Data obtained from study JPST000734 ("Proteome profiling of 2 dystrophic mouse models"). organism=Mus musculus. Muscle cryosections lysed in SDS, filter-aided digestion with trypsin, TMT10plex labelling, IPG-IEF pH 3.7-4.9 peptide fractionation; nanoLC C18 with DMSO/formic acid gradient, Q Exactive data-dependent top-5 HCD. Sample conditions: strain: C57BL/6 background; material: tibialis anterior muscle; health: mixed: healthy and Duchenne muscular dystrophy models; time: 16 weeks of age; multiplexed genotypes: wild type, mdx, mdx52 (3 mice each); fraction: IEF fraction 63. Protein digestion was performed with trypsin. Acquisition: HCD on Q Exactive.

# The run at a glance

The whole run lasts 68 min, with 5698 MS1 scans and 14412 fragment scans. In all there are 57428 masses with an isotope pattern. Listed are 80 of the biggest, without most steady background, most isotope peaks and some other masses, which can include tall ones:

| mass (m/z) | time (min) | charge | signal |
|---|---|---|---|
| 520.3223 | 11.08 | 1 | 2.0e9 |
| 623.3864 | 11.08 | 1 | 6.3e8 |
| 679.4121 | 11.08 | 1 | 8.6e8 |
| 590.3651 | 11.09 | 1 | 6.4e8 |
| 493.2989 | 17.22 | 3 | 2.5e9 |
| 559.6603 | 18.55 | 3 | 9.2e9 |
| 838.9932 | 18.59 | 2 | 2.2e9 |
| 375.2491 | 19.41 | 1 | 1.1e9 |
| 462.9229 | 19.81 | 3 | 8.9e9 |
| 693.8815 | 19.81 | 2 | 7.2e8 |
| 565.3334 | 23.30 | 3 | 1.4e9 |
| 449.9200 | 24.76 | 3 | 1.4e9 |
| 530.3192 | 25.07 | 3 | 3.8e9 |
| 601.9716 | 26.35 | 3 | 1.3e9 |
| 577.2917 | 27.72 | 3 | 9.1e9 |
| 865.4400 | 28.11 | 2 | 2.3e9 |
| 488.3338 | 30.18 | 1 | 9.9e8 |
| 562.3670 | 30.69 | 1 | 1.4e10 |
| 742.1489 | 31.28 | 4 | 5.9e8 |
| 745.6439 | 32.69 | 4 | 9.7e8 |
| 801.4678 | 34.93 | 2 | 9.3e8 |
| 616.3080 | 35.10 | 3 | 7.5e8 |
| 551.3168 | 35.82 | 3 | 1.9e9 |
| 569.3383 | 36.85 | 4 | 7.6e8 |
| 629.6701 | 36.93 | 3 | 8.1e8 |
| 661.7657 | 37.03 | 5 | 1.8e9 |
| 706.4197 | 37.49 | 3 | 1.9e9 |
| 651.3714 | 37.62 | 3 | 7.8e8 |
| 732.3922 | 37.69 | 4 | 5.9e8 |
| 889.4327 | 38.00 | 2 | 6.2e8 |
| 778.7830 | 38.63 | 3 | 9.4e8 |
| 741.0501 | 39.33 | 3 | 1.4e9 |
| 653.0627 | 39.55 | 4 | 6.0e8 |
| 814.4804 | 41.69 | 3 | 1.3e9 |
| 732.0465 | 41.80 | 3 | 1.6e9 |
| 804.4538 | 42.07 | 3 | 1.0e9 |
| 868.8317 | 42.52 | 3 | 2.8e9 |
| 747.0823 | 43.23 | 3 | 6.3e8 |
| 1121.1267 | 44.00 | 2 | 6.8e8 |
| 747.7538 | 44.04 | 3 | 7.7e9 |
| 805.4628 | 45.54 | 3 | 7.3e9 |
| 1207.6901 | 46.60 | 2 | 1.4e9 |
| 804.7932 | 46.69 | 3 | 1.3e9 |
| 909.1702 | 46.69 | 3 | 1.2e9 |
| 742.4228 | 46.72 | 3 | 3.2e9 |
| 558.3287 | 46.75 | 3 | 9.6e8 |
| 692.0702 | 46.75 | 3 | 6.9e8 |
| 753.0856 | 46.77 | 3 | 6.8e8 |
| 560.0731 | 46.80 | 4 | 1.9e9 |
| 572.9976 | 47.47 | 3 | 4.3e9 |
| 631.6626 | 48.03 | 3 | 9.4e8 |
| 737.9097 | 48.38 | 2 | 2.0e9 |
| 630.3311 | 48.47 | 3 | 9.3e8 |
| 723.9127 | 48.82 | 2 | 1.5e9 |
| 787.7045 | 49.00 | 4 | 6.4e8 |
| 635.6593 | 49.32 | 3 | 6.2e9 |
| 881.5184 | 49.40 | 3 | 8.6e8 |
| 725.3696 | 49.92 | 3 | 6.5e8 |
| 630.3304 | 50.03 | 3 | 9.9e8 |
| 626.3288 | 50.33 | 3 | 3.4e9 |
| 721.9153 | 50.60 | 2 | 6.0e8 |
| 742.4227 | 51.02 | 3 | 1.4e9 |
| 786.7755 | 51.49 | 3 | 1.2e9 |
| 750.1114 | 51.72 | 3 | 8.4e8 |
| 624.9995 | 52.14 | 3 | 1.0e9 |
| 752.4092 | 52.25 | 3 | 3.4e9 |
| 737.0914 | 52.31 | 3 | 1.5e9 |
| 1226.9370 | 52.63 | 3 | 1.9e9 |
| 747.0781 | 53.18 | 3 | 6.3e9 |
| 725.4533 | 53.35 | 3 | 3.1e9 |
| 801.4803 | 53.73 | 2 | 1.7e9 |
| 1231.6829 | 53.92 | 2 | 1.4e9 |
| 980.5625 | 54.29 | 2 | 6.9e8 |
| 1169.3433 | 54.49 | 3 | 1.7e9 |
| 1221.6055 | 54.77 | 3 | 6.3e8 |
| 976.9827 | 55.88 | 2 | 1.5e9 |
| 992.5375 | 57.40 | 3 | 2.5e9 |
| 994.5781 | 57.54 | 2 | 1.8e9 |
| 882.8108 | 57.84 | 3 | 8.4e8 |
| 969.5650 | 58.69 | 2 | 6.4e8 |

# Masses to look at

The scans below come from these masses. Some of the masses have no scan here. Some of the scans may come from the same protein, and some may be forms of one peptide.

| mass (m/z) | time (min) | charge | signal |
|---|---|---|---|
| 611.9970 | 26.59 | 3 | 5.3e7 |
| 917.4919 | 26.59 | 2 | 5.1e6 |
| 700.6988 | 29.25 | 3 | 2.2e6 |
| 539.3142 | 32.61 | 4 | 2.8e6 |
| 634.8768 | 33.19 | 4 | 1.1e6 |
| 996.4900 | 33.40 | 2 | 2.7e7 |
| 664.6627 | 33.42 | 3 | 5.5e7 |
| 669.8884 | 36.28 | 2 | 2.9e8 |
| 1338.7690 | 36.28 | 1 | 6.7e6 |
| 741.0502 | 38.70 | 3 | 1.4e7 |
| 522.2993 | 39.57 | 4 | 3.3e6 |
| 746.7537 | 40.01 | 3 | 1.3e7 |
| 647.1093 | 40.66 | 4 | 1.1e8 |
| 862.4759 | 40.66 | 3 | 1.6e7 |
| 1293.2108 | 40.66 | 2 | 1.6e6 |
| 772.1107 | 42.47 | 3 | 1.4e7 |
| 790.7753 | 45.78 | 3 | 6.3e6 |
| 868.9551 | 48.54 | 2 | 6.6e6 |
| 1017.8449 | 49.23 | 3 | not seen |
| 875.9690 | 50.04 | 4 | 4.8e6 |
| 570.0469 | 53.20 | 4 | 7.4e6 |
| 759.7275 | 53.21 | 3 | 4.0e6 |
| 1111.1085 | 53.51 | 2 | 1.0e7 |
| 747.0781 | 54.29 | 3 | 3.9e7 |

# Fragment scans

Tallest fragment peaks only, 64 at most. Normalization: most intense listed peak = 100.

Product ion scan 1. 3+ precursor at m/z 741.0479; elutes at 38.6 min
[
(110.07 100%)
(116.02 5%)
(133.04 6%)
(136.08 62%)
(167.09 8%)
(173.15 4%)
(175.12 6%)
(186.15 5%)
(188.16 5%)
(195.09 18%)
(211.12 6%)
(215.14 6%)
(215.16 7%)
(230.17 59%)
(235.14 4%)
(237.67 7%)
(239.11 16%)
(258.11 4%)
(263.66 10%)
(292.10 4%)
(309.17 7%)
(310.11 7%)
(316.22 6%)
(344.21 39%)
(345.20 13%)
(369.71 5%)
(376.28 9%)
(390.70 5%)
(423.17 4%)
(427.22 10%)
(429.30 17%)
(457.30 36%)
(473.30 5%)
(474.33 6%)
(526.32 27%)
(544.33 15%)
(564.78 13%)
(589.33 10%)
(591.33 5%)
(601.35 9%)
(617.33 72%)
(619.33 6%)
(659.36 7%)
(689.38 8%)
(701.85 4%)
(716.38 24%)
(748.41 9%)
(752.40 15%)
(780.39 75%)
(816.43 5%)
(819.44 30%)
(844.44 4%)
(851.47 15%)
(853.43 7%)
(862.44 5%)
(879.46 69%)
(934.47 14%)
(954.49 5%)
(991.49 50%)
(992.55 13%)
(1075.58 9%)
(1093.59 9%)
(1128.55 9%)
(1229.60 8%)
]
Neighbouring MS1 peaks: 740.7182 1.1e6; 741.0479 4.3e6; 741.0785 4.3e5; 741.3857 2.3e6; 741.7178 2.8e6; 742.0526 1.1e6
Peaks accounted for: 748.41 y(4), 819.44 y(5), 934.47 y(6), 991.49 y(7), 1128.55 y(8), 564.78 y(8)(2+), 1229.60 y(9), 344.21 b(1), 457.30 b(2), 617.33 b(3), 780.39 b(4), 879.46 b(5), 992.55 b(6), 1093.59 b(7), 701.85 b(10)(2+), 258.11 y(2)-H2O, 1075.58 b(7)-H2O, 316.22 a(1), 429.30 a(2), 589.33 a(3), 752.40 a(4), 851.47 a(5), 167.09 int. HG-CO, 195.09 int. HG, 211.12 int. TH-CO, 215.14 int. IT, 239.11 int. TH, 310.11 int. HGD, 423.17 int. C[Carbamidomethyl]YV, 473.30 int. K[TMT6plex]D, 544.33 int. DAK[TMT6plex], 601.35 int. K[TMT6plex]DQ, 659.36 int. DAK[TMT6plex]D, 110.07 imm H, 133.04 imm C(cam), 136.08 imm Y, 230.17 intact tag
Peptide call: [TMT6plex]-NIC[Carbamidomethyl]YVITHGDAK[TMT6plex]DQE [99%]

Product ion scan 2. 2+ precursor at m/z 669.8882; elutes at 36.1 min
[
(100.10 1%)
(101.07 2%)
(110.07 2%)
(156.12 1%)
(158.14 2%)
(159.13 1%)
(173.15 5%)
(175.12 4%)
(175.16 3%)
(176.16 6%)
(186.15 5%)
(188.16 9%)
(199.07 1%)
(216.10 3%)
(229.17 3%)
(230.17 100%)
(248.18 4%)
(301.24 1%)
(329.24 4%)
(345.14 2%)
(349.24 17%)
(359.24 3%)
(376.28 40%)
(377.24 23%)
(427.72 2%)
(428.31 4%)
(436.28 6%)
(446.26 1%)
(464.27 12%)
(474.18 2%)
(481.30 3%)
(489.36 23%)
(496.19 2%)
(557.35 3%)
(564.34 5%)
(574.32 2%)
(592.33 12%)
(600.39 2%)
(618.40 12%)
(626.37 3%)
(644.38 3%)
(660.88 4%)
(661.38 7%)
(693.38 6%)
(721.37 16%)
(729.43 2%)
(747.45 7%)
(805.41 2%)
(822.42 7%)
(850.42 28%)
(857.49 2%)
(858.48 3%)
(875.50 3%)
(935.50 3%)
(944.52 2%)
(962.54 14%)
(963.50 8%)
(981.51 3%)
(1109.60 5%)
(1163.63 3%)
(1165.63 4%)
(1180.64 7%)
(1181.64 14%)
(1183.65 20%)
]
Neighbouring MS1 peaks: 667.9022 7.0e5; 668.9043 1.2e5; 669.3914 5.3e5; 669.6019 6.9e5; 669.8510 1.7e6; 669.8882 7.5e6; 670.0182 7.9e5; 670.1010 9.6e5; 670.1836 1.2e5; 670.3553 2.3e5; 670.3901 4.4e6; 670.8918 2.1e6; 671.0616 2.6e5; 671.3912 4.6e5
Peaks accounted for: 376.28 y(1), 489.36 y(2), 618.40 y(3), 747.45 y(4), 875.50 y(5), 962.54 y(6), 377.24 b(1), 464.27 b(2), 592.33 b(3), 721.37 b(4), 850.42 b(5), 963.50 b(6), 600.39 y(3)-H2O, 729.43 y(4)-H2O, 857.49 y(5)-H2O, 858.48 y(5)-NH3, 944.52 y(6)-H2O, 446.26 b(2)-H2O, 574.32 b(3)-H2O, 349.24 a(1), 436.28 a(2), 564.34 a(3), 693.38 a(4), 822.42 a(5), 935.50 a(6), 660.88 p-H2O(2+), 661.38 p-NH3(2+), 216.10 int. SQ, 345.14 int. SQE, 474.18 int. SQEE, 101.07 imm Q, 230.17 intact tag
Peptide call: [TMT6plex]-FSQEEIK[TMT6plex] [98%]

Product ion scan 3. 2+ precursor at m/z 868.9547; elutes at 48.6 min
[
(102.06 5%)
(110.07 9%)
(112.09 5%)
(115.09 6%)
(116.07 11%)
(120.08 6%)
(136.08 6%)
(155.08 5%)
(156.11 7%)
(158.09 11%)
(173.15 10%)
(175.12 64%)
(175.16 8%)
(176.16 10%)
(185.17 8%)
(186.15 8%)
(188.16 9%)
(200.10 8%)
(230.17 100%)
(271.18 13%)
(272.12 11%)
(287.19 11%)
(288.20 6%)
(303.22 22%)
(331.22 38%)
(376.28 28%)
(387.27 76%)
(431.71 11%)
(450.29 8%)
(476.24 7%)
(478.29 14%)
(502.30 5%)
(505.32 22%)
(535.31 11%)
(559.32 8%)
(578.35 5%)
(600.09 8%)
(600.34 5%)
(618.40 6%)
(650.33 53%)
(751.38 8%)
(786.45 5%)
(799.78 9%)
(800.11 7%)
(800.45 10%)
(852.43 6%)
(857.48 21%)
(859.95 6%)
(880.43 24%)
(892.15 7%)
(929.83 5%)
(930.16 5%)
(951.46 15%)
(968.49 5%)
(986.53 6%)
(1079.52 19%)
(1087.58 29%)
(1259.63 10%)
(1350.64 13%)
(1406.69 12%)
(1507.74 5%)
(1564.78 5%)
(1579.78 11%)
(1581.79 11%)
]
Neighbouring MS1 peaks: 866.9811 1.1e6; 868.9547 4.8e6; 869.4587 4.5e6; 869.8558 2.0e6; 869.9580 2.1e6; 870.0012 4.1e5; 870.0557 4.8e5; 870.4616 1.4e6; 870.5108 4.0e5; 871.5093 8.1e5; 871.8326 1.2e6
Peaks accounted for: 175.12 y(1), 288.20 y(2), 387.27 y(3), 502.30 y(4), 559.32 y(5), 786.45 y(7), 857.48 y(8), 986.53 y(9), 1087.58 y(10), 1259.63 y(12), 1406.69 y(13), 331.22 b(1), 478.29 b(2), 535.31 b(3), 650.33 b(4), 751.38 b(5), 880.43 b(6), 951.46 b(7), 1079.52 b(8), 1350.64 b(11), 158.09 y(1)-NH3, 271.18 y(2)-NH3, 303.22 a(1), 450.29 a(2), 852.43 a(6), 859.95 p-H2O(2+), 200.10 int. AQ, 272.12 int. VGD, 102.06 imm E, 112.09 imm R-NH3, 120.08 imm F, 230.17 intact tag
Peptide call: [TMT6plex]-TFGDTEAQVGDVLR [99%]

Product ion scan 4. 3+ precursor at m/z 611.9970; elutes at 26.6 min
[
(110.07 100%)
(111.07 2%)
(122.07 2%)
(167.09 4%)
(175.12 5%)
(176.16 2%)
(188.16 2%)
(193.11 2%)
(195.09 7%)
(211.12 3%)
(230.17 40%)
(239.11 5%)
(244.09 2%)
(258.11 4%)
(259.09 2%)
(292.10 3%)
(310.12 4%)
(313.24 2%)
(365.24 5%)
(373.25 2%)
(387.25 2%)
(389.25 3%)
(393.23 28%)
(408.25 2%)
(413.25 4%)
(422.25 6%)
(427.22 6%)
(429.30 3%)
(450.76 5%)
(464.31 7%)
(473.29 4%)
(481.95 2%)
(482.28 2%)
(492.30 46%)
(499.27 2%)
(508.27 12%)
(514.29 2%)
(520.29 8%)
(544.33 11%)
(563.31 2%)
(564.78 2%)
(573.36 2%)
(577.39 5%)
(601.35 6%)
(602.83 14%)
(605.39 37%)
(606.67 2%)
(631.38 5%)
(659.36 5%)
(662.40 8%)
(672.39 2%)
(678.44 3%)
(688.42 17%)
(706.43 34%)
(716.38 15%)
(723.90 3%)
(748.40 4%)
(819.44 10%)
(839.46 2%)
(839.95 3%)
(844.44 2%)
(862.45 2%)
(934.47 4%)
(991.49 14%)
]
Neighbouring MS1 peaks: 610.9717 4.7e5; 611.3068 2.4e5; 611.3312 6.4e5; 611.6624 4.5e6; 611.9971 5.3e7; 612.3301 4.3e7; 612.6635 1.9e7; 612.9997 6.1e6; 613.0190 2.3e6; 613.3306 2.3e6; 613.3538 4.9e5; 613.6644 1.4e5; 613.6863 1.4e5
Against scan 1, this peptide measures about 387.15 Da lighter. The peaks in common include scan 1's y(4), y(5), y(6), y(7) and y(8)(2+). Moved by the same mass, divided by the ion's charge: scan 1's b(4) to 393.23 (b(1) here), b(5) to 492.30 (b(2) here), b(6) to 605.39 (b(3) here), b(7) to 706.43 (b(4) here), b(10)(2+) to 508.27 (b(7)(2+) here).
Peaks accounted for: 748.40 y(4), 819.44 y(5), 934.47 y(6), 991.49 y(7), 564.78 y(8)(2+), 393.23 b(1), 492.30 b(2), 605.39 b(3), 706.43 b(4), 422.25 b(5)(2+), 450.76 b(6)(2+), 508.27 b(7)(2+), 258.11 y(2)-H2O, 259.09 y(2)-NH3, 688.42 b(4)-H2O, 413.25 b(5)-H2O(2+), 499.27 b(7)-H2O(2+), 365.24 a(1), 464.31 a(2), 577.39 a(3), 678.44 a(4), 167.09 int. HG-CO, 195.09 int. HG, 211.12 int. TH-CO, 239.11 int. TH, 244.09 int. DQ, 310.12 int. HGD, 429.30 int. AK[TMT6plex], 473.29 int. K[TMT6plex]D, 544.33 int. DAK[TMT6plex], 601.35 int. K[TMT6plex]DQ, 659.36 int. DAK[TMT6plex]D, 672.39 int. AK[TMT6plex]DQ, 110.07 imm H, 230.17 intact tag
Peptide call: [TMT6plex]-YVITHGDAK[TMT6plex]DQE [99%]

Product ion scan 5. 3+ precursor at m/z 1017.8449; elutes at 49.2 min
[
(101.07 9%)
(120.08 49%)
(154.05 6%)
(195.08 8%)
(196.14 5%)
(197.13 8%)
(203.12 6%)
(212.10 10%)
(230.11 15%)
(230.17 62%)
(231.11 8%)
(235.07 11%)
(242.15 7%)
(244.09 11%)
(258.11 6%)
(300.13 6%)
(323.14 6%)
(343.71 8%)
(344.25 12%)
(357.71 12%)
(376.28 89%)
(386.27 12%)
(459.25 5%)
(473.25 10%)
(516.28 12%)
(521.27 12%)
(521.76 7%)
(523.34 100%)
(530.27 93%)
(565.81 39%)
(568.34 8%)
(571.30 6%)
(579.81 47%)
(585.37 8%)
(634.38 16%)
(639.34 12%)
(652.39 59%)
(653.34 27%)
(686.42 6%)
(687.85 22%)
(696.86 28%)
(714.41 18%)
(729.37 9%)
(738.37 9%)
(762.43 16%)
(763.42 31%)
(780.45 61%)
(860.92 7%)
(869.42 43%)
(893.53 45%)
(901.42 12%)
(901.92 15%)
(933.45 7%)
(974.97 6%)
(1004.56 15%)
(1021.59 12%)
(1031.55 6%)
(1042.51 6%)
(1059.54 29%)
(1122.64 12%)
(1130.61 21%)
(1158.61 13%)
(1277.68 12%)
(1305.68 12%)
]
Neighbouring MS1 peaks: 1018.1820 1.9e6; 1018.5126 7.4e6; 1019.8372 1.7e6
Peaks accounted for: 376.28 y(1), 523.34 y(2), 652.39 y(3), 780.45 y(4), 893.53 y(5), 1021.59 y(6), 1122.64 y(7), 386.27 b(1), 585.37 b(4), 714.41 b(5), 357.71 b(5)(2+), 473.25 b(8)(2+), 1059.54 b(9), 530.27 b(9)(2+), 1158.61 b(10), 579.81 b(10)(2+), 1305.68 b(11), 653.34 b(11)(2+), 696.86 b(12)(2+), 901.42 b(15)(2+), 634.38 y(3)-H2O, 762.43 y(4)-H2O, 763.42 y(4)-NH3, 1004.56 y(6)-NH3, 568.34 b(4)-NH3, 1042.51 b(9)-NH3, 521.27 b(9)-H2O(2+), 521.76 b(9)-NH3(2+), 571.30 b(10)-NH3(2+), 687.85 b(12)-H2O(2+), 686.42 a(5), 1031.55 a(9), 1130.61 a(10), 1277.68 a(11), 212.10 int. QT-H2O, 230.11 int. QT, 235.07 int. SM[Oxidation], 242.15 int. QI, 244.09 int. DQ, 258.11 int. QE, 101.07 imm Q, 120.08 imm F, 230.17 intact tag, 901.92 b(15)(2+) isotope
Peptide call: [TMT6plex]-RAGAEGSSNVFSM[Oxidation]FDQTQIQEFK[TMT6plex] [99%]

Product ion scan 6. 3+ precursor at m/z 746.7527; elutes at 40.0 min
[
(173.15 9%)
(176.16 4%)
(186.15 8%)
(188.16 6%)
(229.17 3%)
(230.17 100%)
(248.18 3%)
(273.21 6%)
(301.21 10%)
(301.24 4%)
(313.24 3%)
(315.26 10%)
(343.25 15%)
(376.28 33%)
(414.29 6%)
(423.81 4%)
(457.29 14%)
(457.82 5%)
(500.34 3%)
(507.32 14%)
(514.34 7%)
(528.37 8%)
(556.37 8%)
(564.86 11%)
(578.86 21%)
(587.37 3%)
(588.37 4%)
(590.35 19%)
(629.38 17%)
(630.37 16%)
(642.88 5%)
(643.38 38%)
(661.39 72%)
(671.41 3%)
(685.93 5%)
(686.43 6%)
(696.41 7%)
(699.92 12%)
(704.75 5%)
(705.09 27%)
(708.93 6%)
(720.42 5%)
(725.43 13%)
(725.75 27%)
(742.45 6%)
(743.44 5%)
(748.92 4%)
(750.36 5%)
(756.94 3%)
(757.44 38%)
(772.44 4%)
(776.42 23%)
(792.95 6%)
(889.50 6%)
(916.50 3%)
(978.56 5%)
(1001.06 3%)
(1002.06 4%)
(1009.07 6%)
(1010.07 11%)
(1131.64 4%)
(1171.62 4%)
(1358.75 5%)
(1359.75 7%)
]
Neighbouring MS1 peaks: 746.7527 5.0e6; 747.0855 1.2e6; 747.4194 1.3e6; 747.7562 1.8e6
Peaks accounted for: 376.28 y(1), 507.32 y(2), 343.25 b(1), 457.29 b(2), 556.37 b(3), 514.34 b(5)(2+), 578.86 b(6)(2+), 643.38 b(7)(2+), 699.92 b(8)(2+), 757.44 b(9)(2+), 792.95 b(10)(2+), 590.35 y(3)-CH4SO, 661.39 y(4)-CH4SO, 776.42 y(5)-CH4SO, 889.50 y(6)-CH4SO, 748.92 b(9)-NH3(2+), 315.26 a(1), 528.37 a(3), 230.17 intact tag
Peptide call: [TMT6plex]-LNVK[TMT6plex]NEELDAM[Oxidation]MK[TMT6plex] [98%]

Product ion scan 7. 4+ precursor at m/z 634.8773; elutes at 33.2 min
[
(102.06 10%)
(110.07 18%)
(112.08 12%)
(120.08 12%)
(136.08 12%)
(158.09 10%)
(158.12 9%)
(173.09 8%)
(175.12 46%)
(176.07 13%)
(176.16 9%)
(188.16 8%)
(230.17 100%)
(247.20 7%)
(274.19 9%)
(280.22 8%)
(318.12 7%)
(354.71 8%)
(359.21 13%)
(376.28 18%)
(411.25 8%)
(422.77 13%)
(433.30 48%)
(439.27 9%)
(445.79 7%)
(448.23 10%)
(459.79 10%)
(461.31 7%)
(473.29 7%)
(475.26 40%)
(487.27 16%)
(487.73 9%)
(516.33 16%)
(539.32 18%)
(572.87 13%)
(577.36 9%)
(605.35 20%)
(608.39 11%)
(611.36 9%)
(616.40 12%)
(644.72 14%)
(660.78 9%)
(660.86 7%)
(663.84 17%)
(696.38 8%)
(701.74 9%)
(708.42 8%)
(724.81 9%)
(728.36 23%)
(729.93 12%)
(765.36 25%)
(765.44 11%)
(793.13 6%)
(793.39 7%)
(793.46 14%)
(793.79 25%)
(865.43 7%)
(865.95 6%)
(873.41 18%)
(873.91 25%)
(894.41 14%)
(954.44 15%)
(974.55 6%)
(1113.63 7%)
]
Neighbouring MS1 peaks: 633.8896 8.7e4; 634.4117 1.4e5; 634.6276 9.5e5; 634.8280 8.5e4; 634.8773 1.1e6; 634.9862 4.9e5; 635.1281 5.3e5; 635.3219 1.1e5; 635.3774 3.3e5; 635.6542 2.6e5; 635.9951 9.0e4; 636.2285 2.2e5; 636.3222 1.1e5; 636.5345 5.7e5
Peaks accounted for: 376.28 y(1), 433.30 y(2), 605.35 y(4), 539.32 y(6)(2+), 660.86 y(9)(2+), 696.38 y(10)(2+), 359.21 b(1), 459.79 b(4)(2+), 516.33 b(5)(2+), 572.87 b(6)(2+), 608.39 b(7)(2+), 729.93 b(10)(2+), 701.74 b(14)(3+), 102.06 imm E, 230.17 intact tag
Peptide call: [TMT6plex]-ETK[TMT6plex]TLLAAGDK[TMT6plex]DGDGK[TMT6plex] picked at isotope +1 [99%]

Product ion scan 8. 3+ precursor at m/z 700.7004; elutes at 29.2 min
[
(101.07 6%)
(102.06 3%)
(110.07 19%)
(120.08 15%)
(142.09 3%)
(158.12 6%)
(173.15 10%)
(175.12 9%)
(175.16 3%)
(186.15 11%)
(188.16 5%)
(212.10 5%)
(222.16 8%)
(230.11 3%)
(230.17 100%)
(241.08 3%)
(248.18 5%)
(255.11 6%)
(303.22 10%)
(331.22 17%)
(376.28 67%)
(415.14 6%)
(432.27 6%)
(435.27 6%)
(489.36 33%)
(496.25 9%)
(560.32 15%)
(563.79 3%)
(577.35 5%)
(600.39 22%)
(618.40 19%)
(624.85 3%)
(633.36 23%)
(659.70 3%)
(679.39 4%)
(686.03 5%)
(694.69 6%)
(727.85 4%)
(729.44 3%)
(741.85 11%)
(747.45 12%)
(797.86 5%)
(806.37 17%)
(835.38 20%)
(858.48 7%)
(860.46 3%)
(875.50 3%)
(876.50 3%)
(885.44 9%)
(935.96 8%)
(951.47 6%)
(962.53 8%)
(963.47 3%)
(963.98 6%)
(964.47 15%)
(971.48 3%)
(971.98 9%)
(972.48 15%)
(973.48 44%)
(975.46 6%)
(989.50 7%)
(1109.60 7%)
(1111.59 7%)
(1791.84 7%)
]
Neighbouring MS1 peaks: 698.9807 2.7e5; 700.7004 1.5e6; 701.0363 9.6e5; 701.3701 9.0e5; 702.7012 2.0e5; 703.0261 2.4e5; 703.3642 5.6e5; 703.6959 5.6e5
Relative to scan 2, the neutral mass is about 761.32 Da heavier. The peaks in common include scan 2's y(1), y(2), y(3), y(4), y(5) and y(6).
Peaks accounted for: 376.28 y(1), 489.36 y(2), 618.40 y(3), 747.45 y(4), 875.50 y(5), 962.53 y(6), 1109.60 y(7), 633.36 y(8)(2+), 885.44 y(12)(2+), 331.22 b(1), 432.27 b(2), 560.32 b(3), 835.38 b(5), 496.25 b(6)(2+), 741.85 b(10)(2+), 806.37 b(11)(2+), 600.39 y(3)-H2O, 729.44 y(4)-H2O, 858.48 y(5)-NH3, 624.85 y(8)-NH3(2+), 973.48 b(6)-H2O, 797.86 b(11)-NH3(2+), 303.22 a(1), 694.69 p-H2O(3+), 212.10 int. TQ-H2O, 230.11 int. TQ, 101.07 imm Q, 102.06 imm E, 120.08 imm F, 230.17 intact tag, 876.50 y(5) isotope
Peptide call: [TMT6plex]-TTQC[Carbamidomethyl]DRFSQEEIK[TMT6plex] [99%]

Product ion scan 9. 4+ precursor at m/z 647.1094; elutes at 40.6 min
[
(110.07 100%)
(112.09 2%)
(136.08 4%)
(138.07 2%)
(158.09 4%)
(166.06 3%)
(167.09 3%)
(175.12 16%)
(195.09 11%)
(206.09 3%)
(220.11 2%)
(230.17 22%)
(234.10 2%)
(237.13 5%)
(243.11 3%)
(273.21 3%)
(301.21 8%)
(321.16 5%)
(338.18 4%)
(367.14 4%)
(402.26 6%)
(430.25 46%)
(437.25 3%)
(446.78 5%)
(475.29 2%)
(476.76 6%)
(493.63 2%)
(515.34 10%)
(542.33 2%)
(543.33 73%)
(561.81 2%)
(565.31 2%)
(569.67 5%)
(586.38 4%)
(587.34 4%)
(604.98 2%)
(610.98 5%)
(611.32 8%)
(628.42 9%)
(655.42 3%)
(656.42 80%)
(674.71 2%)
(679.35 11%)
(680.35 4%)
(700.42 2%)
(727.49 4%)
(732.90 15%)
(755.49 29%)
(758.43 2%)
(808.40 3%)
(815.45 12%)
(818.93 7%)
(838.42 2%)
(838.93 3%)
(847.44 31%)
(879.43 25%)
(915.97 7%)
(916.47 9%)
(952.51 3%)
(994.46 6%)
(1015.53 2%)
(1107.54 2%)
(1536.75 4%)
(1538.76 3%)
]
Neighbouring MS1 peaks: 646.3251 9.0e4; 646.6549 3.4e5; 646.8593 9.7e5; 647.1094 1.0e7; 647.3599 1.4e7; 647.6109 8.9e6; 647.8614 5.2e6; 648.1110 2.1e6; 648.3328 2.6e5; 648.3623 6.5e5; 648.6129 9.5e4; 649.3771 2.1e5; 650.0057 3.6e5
Peaks accounted for: 175.12 y(1), 338.18 y(2), 437.25 y(3), 565.31 y(4), 679.35 y(5), 808.40 y(6), 879.43 y(7), 994.46 y(8), 1107.54 y(9), 732.90 y(10)(2+), 818.93 y(12)(2+), 847.44 y(13)(2+), 915.97 y(14)(2+), 610.98 y(14)(3+), 301.21 b(1), 430.25 b(2), 543.33 b(3), 656.42 b(4), 755.49 b(5), 446.78 b(6)(2+), 475.29 b(7)(2+), 493.63 b(10)(3+), 569.67 b(12)(3+), 158.09 y(1)-NH3, 321.16 y(2)-NH3, 838.93 y(13)-NH3(2+), 273.21 a(1), 402.26 a(2), 515.34 a(3), 628.42 a(4), 727.49 a(5), 167.09 int. HG-CO, 195.09 int. HG, 237.13 int. VH, 243.11 int. NQ, 367.14 int. HGGD, 586.38 int. DK[TMT6plex]L, 587.34 int. GGDK[TMT6plex], 110.07 imm H, 112.09 imm R-NH3, 136.08 imm Y, 230.17 intact tag, 611.32 y(14)(3+) isotope, 916.47 y(14)(2+) isotope
Peptide call: [TMT6plex]-AELLVHGGDK[TMT6plex]LDAENQVYR [99%]

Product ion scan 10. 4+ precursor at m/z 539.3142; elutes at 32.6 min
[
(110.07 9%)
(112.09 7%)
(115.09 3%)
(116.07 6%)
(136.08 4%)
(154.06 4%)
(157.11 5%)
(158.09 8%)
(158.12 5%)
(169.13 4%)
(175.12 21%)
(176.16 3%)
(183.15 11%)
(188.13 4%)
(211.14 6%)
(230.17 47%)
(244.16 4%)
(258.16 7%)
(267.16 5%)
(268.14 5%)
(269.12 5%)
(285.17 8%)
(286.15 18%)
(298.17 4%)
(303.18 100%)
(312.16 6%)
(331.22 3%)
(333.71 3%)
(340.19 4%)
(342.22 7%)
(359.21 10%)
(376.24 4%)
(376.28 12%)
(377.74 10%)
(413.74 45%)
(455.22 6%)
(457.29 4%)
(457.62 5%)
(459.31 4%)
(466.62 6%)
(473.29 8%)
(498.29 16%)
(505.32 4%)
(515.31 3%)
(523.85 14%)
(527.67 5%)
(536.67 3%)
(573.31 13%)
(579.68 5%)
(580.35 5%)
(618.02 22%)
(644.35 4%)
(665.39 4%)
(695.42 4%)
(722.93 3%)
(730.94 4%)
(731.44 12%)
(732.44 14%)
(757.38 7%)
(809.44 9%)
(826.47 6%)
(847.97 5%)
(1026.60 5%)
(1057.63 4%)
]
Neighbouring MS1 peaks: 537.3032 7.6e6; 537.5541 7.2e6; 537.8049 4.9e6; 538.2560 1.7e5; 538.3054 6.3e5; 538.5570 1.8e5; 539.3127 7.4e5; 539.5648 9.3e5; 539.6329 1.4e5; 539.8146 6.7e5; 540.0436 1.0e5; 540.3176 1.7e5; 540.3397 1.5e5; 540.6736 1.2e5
Peaks accounted for: 175.12 y(1), 303.18 y(2), 757.38 y(6), 359.21 b(1), 515.31 b(2), 258.16 b(2)(2+), 826.47 b(5), 413.74 b(5)(2+), 466.62 b(8)(3+), 536.67 b(10)(3+), 579.68 b(11)(3+), 618.02 b(12)(3+), 157.11 y(1)-H2O, 158.09 y(1)-NH3, 285.17 y(2)-H2O, 286.15 y(2)-NH3, 498.29 b(2)-NH3, 298.17 b(3)-NH3(2+), 809.44 b(5)-NH3, 331.22 a(1), 183.15 int. PL-CO, 211.14 int. PL, 312.16 int. PVD, 340.19 int. PLE, 455.22 int. PLED, 459.31 int. TK[TMT6plex], 112.09 imm R-NH3, 230.17 intact tag
Peptide call: [TMT6plex]-ERPVDITK[TMT6plex]PLEDQR [99%]

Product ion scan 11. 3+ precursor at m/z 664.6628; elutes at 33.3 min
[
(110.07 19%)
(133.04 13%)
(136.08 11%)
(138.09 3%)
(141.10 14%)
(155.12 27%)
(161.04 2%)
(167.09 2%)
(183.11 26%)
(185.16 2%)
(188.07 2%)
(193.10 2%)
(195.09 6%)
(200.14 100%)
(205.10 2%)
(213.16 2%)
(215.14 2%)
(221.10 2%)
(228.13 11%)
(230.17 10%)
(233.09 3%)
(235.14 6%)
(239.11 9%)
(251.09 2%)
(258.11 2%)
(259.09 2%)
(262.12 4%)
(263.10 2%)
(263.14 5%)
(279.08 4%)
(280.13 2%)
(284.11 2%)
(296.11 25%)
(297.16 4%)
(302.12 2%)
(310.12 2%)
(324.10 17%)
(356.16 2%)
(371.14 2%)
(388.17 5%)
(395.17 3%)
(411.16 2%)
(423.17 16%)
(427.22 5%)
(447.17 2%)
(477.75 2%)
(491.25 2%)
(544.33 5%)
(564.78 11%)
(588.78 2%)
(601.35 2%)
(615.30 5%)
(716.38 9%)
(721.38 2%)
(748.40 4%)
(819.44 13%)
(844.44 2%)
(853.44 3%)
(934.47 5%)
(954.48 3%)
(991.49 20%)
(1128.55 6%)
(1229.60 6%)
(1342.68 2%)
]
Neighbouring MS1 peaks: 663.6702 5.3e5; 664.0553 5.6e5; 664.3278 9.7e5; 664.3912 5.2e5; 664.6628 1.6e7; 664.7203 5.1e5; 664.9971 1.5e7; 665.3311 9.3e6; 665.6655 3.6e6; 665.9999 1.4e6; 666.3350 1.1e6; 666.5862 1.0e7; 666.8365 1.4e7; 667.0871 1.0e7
Relative to scan 1, the neutral mass is about 229.16 Da lighter. Shared peaks include scan 1's y(4), y(5), y(6), y(7), y(8), y(8)(2+) and y(9). Moved by the same mass: that scan's b(3) to 388.17.
Peaks accounted for: 748.40 y(4), 819.44 y(5), 934.47 y(6), 991.49 y(7), 1128.55 y(8), 564.78 y(8)(2+), 1229.60 y(9), 615.30 y(9)(2+), 1342.68 y(10), 721.38 y(11)(2+), 228.13 b(2), 388.17 b(3), 258.11 y(2)-H2O, 259.09 y(2)-NH3, 371.14 b(3)-NH3, 200.14 a(2), 167.09 int. HG-CO, 185.16 int. VI-CO, 195.09 int. HG, 213.16 int. VI, 215.14 int. IT, 221.10 int. TH-H2O, 235.14 int. YV-CO, 239.11 int. TH, 263.14 int. YV, 296.11 int. C[Carbamidomethyl]Y-CO, 310.12 int. HGD, 324.10 int. C[Carbamidomethyl]Y, 411.16 int. THGD, 423.17 int. C[Carbamidomethyl]YV, 544.33 int. DAK[TMT6plex], 601.35 int. K[TMT6plex]DQ, 110.07 imm H, 133.04 imm C(cam), 136.08 imm Y, 230.17 intact tag
Peptide call: NIC[Carbamidomethyl]YVITHGDAK[TMT6plex]DQE [99%]

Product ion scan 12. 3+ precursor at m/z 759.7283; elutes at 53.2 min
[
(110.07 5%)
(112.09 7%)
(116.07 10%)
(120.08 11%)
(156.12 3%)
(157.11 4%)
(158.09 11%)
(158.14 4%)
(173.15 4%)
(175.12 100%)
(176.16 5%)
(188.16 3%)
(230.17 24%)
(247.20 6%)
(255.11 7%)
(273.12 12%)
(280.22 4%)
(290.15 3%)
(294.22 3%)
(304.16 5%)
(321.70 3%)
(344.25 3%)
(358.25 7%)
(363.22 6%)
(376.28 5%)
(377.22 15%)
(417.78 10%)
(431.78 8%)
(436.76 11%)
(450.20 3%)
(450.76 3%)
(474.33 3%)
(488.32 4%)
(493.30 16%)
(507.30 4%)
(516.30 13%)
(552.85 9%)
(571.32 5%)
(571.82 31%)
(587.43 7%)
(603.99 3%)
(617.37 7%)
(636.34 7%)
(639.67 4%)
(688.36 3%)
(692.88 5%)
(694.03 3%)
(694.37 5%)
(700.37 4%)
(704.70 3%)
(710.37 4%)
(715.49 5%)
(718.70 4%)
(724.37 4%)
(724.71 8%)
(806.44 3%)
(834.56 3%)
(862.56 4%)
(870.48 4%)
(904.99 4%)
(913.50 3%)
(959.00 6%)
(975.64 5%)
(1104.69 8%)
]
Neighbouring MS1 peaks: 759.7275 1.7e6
Peaks accounted for: 175.12 y(1), 290.15 y(2), 587.43 b(1), 294.22 b(1)(2+), 715.49 b(2), 358.25 b(2)(2+), 862.56 b(3), 431.78 b(3)(2+), 975.64 b(4), 488.32 b(4)(2+), 1104.69 b(5), 552.85 b(5)(2+), 636.34 b(6)(2+), 692.88 b(7)(2+), 157.11 y(1)-H2O, 158.09 y(1)-NH3, 273.12 y(2)-NH3, 834.56 a(3), 112.09 imm R-NH3, 120.08 imm F, 230.17 intact tag
Peptide call: [TMT6plex]-K[TMT6plex]QFLEELLTTQC[Carbamidomethyl]DR, carrying a calcium ion in place of two protons (+37.947 Da) at an undetermined site [90%]

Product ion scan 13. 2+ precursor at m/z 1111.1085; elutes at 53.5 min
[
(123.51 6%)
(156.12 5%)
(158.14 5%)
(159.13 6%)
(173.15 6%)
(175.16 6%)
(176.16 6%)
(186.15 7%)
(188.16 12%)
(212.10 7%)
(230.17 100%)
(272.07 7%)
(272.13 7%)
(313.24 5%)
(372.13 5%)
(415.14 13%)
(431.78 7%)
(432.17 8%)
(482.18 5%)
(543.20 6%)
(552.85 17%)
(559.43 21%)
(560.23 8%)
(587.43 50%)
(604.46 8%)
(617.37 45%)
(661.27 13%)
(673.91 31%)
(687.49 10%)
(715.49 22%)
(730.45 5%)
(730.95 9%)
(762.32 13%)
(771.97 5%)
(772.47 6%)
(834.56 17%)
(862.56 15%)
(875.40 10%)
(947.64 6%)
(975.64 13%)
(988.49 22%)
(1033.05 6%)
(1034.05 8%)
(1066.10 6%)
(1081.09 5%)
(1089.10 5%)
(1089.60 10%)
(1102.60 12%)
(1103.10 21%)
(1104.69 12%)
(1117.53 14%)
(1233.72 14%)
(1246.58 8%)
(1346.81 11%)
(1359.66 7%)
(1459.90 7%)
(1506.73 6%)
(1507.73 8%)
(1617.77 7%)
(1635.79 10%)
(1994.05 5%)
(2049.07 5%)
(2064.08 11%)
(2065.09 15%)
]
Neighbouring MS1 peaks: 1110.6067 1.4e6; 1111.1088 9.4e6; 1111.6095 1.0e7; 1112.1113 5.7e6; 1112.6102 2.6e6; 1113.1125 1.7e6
Peaks accounted for: no ion series assigned
Peptide call: unidentified

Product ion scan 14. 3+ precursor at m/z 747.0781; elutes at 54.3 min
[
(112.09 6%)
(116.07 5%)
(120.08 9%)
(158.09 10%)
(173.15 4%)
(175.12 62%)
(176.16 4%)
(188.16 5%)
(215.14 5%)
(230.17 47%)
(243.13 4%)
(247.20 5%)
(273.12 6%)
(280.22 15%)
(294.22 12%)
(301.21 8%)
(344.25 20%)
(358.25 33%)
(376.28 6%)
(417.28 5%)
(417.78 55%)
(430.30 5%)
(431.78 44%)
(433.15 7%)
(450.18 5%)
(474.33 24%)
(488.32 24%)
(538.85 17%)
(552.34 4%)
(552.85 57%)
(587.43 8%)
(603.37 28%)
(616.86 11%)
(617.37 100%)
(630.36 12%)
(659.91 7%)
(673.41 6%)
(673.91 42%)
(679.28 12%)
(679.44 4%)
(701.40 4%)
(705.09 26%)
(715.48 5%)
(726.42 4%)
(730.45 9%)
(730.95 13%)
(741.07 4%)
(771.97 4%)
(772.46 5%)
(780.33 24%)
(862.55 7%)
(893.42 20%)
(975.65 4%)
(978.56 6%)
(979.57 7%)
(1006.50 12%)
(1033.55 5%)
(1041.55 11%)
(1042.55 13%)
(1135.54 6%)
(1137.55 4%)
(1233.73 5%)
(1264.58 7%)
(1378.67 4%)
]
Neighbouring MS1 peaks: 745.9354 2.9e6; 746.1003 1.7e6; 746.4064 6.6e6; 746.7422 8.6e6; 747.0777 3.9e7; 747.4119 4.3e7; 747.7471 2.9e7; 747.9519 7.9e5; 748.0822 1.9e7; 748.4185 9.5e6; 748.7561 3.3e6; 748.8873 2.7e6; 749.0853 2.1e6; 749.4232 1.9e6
Against scan 12, the neutral mass is about 37.95 Da lighter. Recurring here: scan 12's b(2), b(2)(2+), b(3), b(3)(2+), b(4), b(4)(2+), b(5)(2+) and y(1). Moved by the same mass, divided by the ion's charge: scan 12's b(6)(2+) to 617.37, b(7)(2+) to 673.91.
Peaks accounted for: 175.12 y(1), 450.18 y(3), 679.28 y(5), 780.33 y(6), 893.42 y(7), 1006.50 y(8), 1135.54 y(9), 1264.58 y(10), 587.43 b(1), 294.22 b(1)(2+), 715.48 b(2), 358.25 b(2)(2+), 862.55 b(3), 431.78 b(3)(2+), 975.65 b(4), 488.32 b(4)(2+), 552.85 b(5)(2+), 1233.73 b(6), 617.37 b(6)(2+), 673.91 b(7)(2+), 730.45 b(8)(2+), 158.09 y(1)-NH3, 273.12 y(2)-NH3, 433.15 y(3)-NH3, 771.97 b(9)-H2O(2+), 772.46 b(9)-NH3(2+), 741.07 p-H2O(3+), 215.14 int. LT, 243.13 int. LE, 112.09 imm R-NH3, 120.08 imm F, 230.17 intact tag, 730.95 b(8)(2+) isotope
Peptide call: [TMT6plex]-K[TMT6plex]QFLEELLTTQC[Carbamidomethyl]DR [99%]

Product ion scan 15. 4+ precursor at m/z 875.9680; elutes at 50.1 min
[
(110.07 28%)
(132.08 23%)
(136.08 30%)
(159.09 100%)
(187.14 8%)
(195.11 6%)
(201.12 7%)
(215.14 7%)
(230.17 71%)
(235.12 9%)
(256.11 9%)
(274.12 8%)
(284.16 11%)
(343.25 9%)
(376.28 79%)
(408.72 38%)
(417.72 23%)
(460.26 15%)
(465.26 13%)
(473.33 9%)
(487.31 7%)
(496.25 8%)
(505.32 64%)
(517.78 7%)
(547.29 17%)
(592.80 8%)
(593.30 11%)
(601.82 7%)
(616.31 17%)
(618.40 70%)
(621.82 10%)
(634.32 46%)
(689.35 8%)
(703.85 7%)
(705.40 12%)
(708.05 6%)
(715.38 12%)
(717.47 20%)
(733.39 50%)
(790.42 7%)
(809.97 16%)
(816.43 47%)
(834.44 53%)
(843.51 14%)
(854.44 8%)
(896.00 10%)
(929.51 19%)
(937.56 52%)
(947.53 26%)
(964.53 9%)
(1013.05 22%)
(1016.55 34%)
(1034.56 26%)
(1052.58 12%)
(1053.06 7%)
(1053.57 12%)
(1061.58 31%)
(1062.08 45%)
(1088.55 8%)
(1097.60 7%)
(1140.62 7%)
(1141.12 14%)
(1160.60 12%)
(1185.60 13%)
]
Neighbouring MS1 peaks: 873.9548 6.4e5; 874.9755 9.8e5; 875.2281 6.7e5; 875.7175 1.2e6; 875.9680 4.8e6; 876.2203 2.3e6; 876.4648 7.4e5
Peaks accounted for: 376.28 y(1), 505.32 y(2), 618.40 y(3), 717.47 y(4), 937.56 y(6), 1052.58 y(7), 809.97 y(12)(2+), 896.00 y(14)(2+), 964.53 y(15)(2+), 1013.05 y(16)(2+), 1061.58 y(17)(2+), 708.05 y(17)(3+), 1140.62 y(19)(2+), 460.26 b(2), 547.29 b(3), 634.32 b(4), 733.39 b(5), 834.44 b(6), 947.53 b(7), 1034.56 b(8), 487.31 y(2)-H2O, 1053.06 y(17)-NH3(2+), 616.31 b(4)-H2O, 715.38 b(5)-H2O, 816.43 b(6)-H2O, 929.51 b(7)-H2O, 1016.55 b(8)-H2O, 705.40 a(5), 187.14 int. TL-CO, 195.11 int. PP, 201.12 int. VT, 215.14 int. TL, 235.12 int. PH, 256.11 int. SW-H2O, 274.12 int. SW, 110.07 imm H, 136.08 imm Y, 159.09 imm W, 230.17 intact tag, 1053.57 y(17)-NH3(2+) isotope, 1062.08 y(17)(2+) isotope, 1141.12 y(19)(2+) isotope
Peptide call: [TMT6plex]-TESSVTLSWSAPPHGDRPVTIDGYVLEK[TMT6plex] picked at isotope +1 [99%]

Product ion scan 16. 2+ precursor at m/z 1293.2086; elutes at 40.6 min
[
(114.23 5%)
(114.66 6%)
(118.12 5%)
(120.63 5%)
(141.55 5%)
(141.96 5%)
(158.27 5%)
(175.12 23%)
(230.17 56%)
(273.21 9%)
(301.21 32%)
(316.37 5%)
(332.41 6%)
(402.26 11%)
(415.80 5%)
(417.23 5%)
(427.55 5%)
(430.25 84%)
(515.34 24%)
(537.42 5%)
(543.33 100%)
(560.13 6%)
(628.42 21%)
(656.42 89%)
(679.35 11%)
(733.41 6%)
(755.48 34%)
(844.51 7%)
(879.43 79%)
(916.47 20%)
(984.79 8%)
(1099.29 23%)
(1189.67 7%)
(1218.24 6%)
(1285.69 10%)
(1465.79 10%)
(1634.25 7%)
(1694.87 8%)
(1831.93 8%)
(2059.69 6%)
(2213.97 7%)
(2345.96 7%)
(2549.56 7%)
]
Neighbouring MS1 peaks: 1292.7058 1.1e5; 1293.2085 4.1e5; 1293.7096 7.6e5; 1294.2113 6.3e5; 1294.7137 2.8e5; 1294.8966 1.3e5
The same neutral mass as scan 9, at another charge and at about the same time. Shared peaks include that scan's b(1), b(2), b(3), b(4), b(5), y(1), y(5) and y(7).
Peaks accounted for: 175.12 y(1), 679.35 y(5), 879.43 y(7), 301.21 b(1), 430.25 b(2), 543.33 b(3), 656.42 b(4), 755.48 b(5), 273.21 a(1), 402.26 a(2), 515.34 a(3), 628.42 a(4), 230.17 intact tag
Peptide call: [TMT6plex]-AELLVHGGDK[TMT6plex]LDAENQVYR [90%]

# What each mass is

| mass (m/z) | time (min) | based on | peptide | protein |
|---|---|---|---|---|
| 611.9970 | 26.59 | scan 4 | [TMT6plex]-YVITHGDAK[TMT6plex]DQE | Myl11 |
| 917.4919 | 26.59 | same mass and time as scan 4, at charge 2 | [TMT6plex]-YVITHGDAK[TMT6plex]DQE | Myl11 |
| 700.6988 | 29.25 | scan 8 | [TMT6plex]-TTQC[Carbamidomethyl]DRFSQEEIK[TMT6plex] | Myl11 |
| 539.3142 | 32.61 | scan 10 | [TMT6plex]-ERPVDITK[TMT6plex]PLEDQR | Obscn |
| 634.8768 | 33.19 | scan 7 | [TMT6plex]-ETK[TMT6plex]TLLAAGDK[TMT6plex]DGDGK[TMT6plex] picked at isotope +1 | Pvalb |
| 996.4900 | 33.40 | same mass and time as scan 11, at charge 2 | NIC[Carbamidomethyl]YVITHGDAK[TMT6plex]DQE | Myl11 |
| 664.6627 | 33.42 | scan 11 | NIC[Carbamidomethyl]YVITHGDAK[TMT6plex]DQE | Myl11 |
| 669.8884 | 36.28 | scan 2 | [TMT6plex]-FSQEEIK[TMT6plex] | Myl11 (or a close relative) |
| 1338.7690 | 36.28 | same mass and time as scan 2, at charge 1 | [TMT6plex]-FSQEEIK[TMT6plex] | Myl11 (or a close relative) |
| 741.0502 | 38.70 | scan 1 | [TMT6plex]-NIC[Carbamidomethyl]YVITHGDAK[TMT6plex]DQE | Myl11 |
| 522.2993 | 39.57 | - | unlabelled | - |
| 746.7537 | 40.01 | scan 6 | [TMT6plex]-LNVK[TMT6plex]NEELDAM[Oxidation]MK[TMT6plex] | Myl11 |
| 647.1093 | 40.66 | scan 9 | [TMT6plex]-AELLVHGGDK[TMT6plex]LDAENQVYR | Obscn |
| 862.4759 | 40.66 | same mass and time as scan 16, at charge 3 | [TMT6plex]-AELLVHGGDK[TMT6plex]LDAENQVYR | Obscn |
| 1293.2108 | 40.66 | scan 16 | [TMT6plex]-AELLVHGGDK[TMT6plex]LDAENQVYR | Obscn |
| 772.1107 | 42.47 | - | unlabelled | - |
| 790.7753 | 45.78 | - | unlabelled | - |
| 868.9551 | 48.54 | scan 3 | [TMT6plex]-TFGDTEAQVGDVLR | Obscn |
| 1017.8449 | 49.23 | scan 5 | [TMT6plex]-RAGAEGSSNVFSM[Oxidation]FDQTQIQEFK[TMT6plex] | Myl11 |
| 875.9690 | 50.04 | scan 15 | [TMT6plex]-TESSVTLSWSAPPHGDRPVTIDGYVLEK[TMT6plex] picked at isotope +1 | Obscn |
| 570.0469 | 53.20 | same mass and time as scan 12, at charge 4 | [TMT6plex]-K[TMT6plex]QFLEELLTTQC[Carbamidomethyl]DR + a calcium ion in place of two protons (+37.947 Da) (site open) | Myl11 |
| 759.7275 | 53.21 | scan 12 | [TMT6plex]-K[TMT6plex]QFLEELLTTQC[Carbamidomethyl]DR and a calcium ion in place of two protons (+37.947 Da), position not fixed by the fragments | Myl11 |
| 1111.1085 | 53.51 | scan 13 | unlabelled | - |
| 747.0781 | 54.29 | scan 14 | [TMT6plex]-K[TMT6plex]QFLEELLTTQC[Carbamidomethyl]DR | Myl11 |

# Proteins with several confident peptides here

- Scans 1, 2, 4, 5, 6, 8, 11, 12 and 14: 7 peptides of Myosin regulatory light chain 11 (Myl11, P97457). These scans cover residues 9-31, 60-72, 117-137 and 155-169 of its 169 residues. 1 of the peptides could also come from a close relative.
- Scans 3, 9, 10, 15 and 16: 4 peptides of Obscurin (Obscn, A2AAJ9). These scans cover residues 523-550, 3256-3269, 5852-5865 and 7391-7409 of its 8886 residues.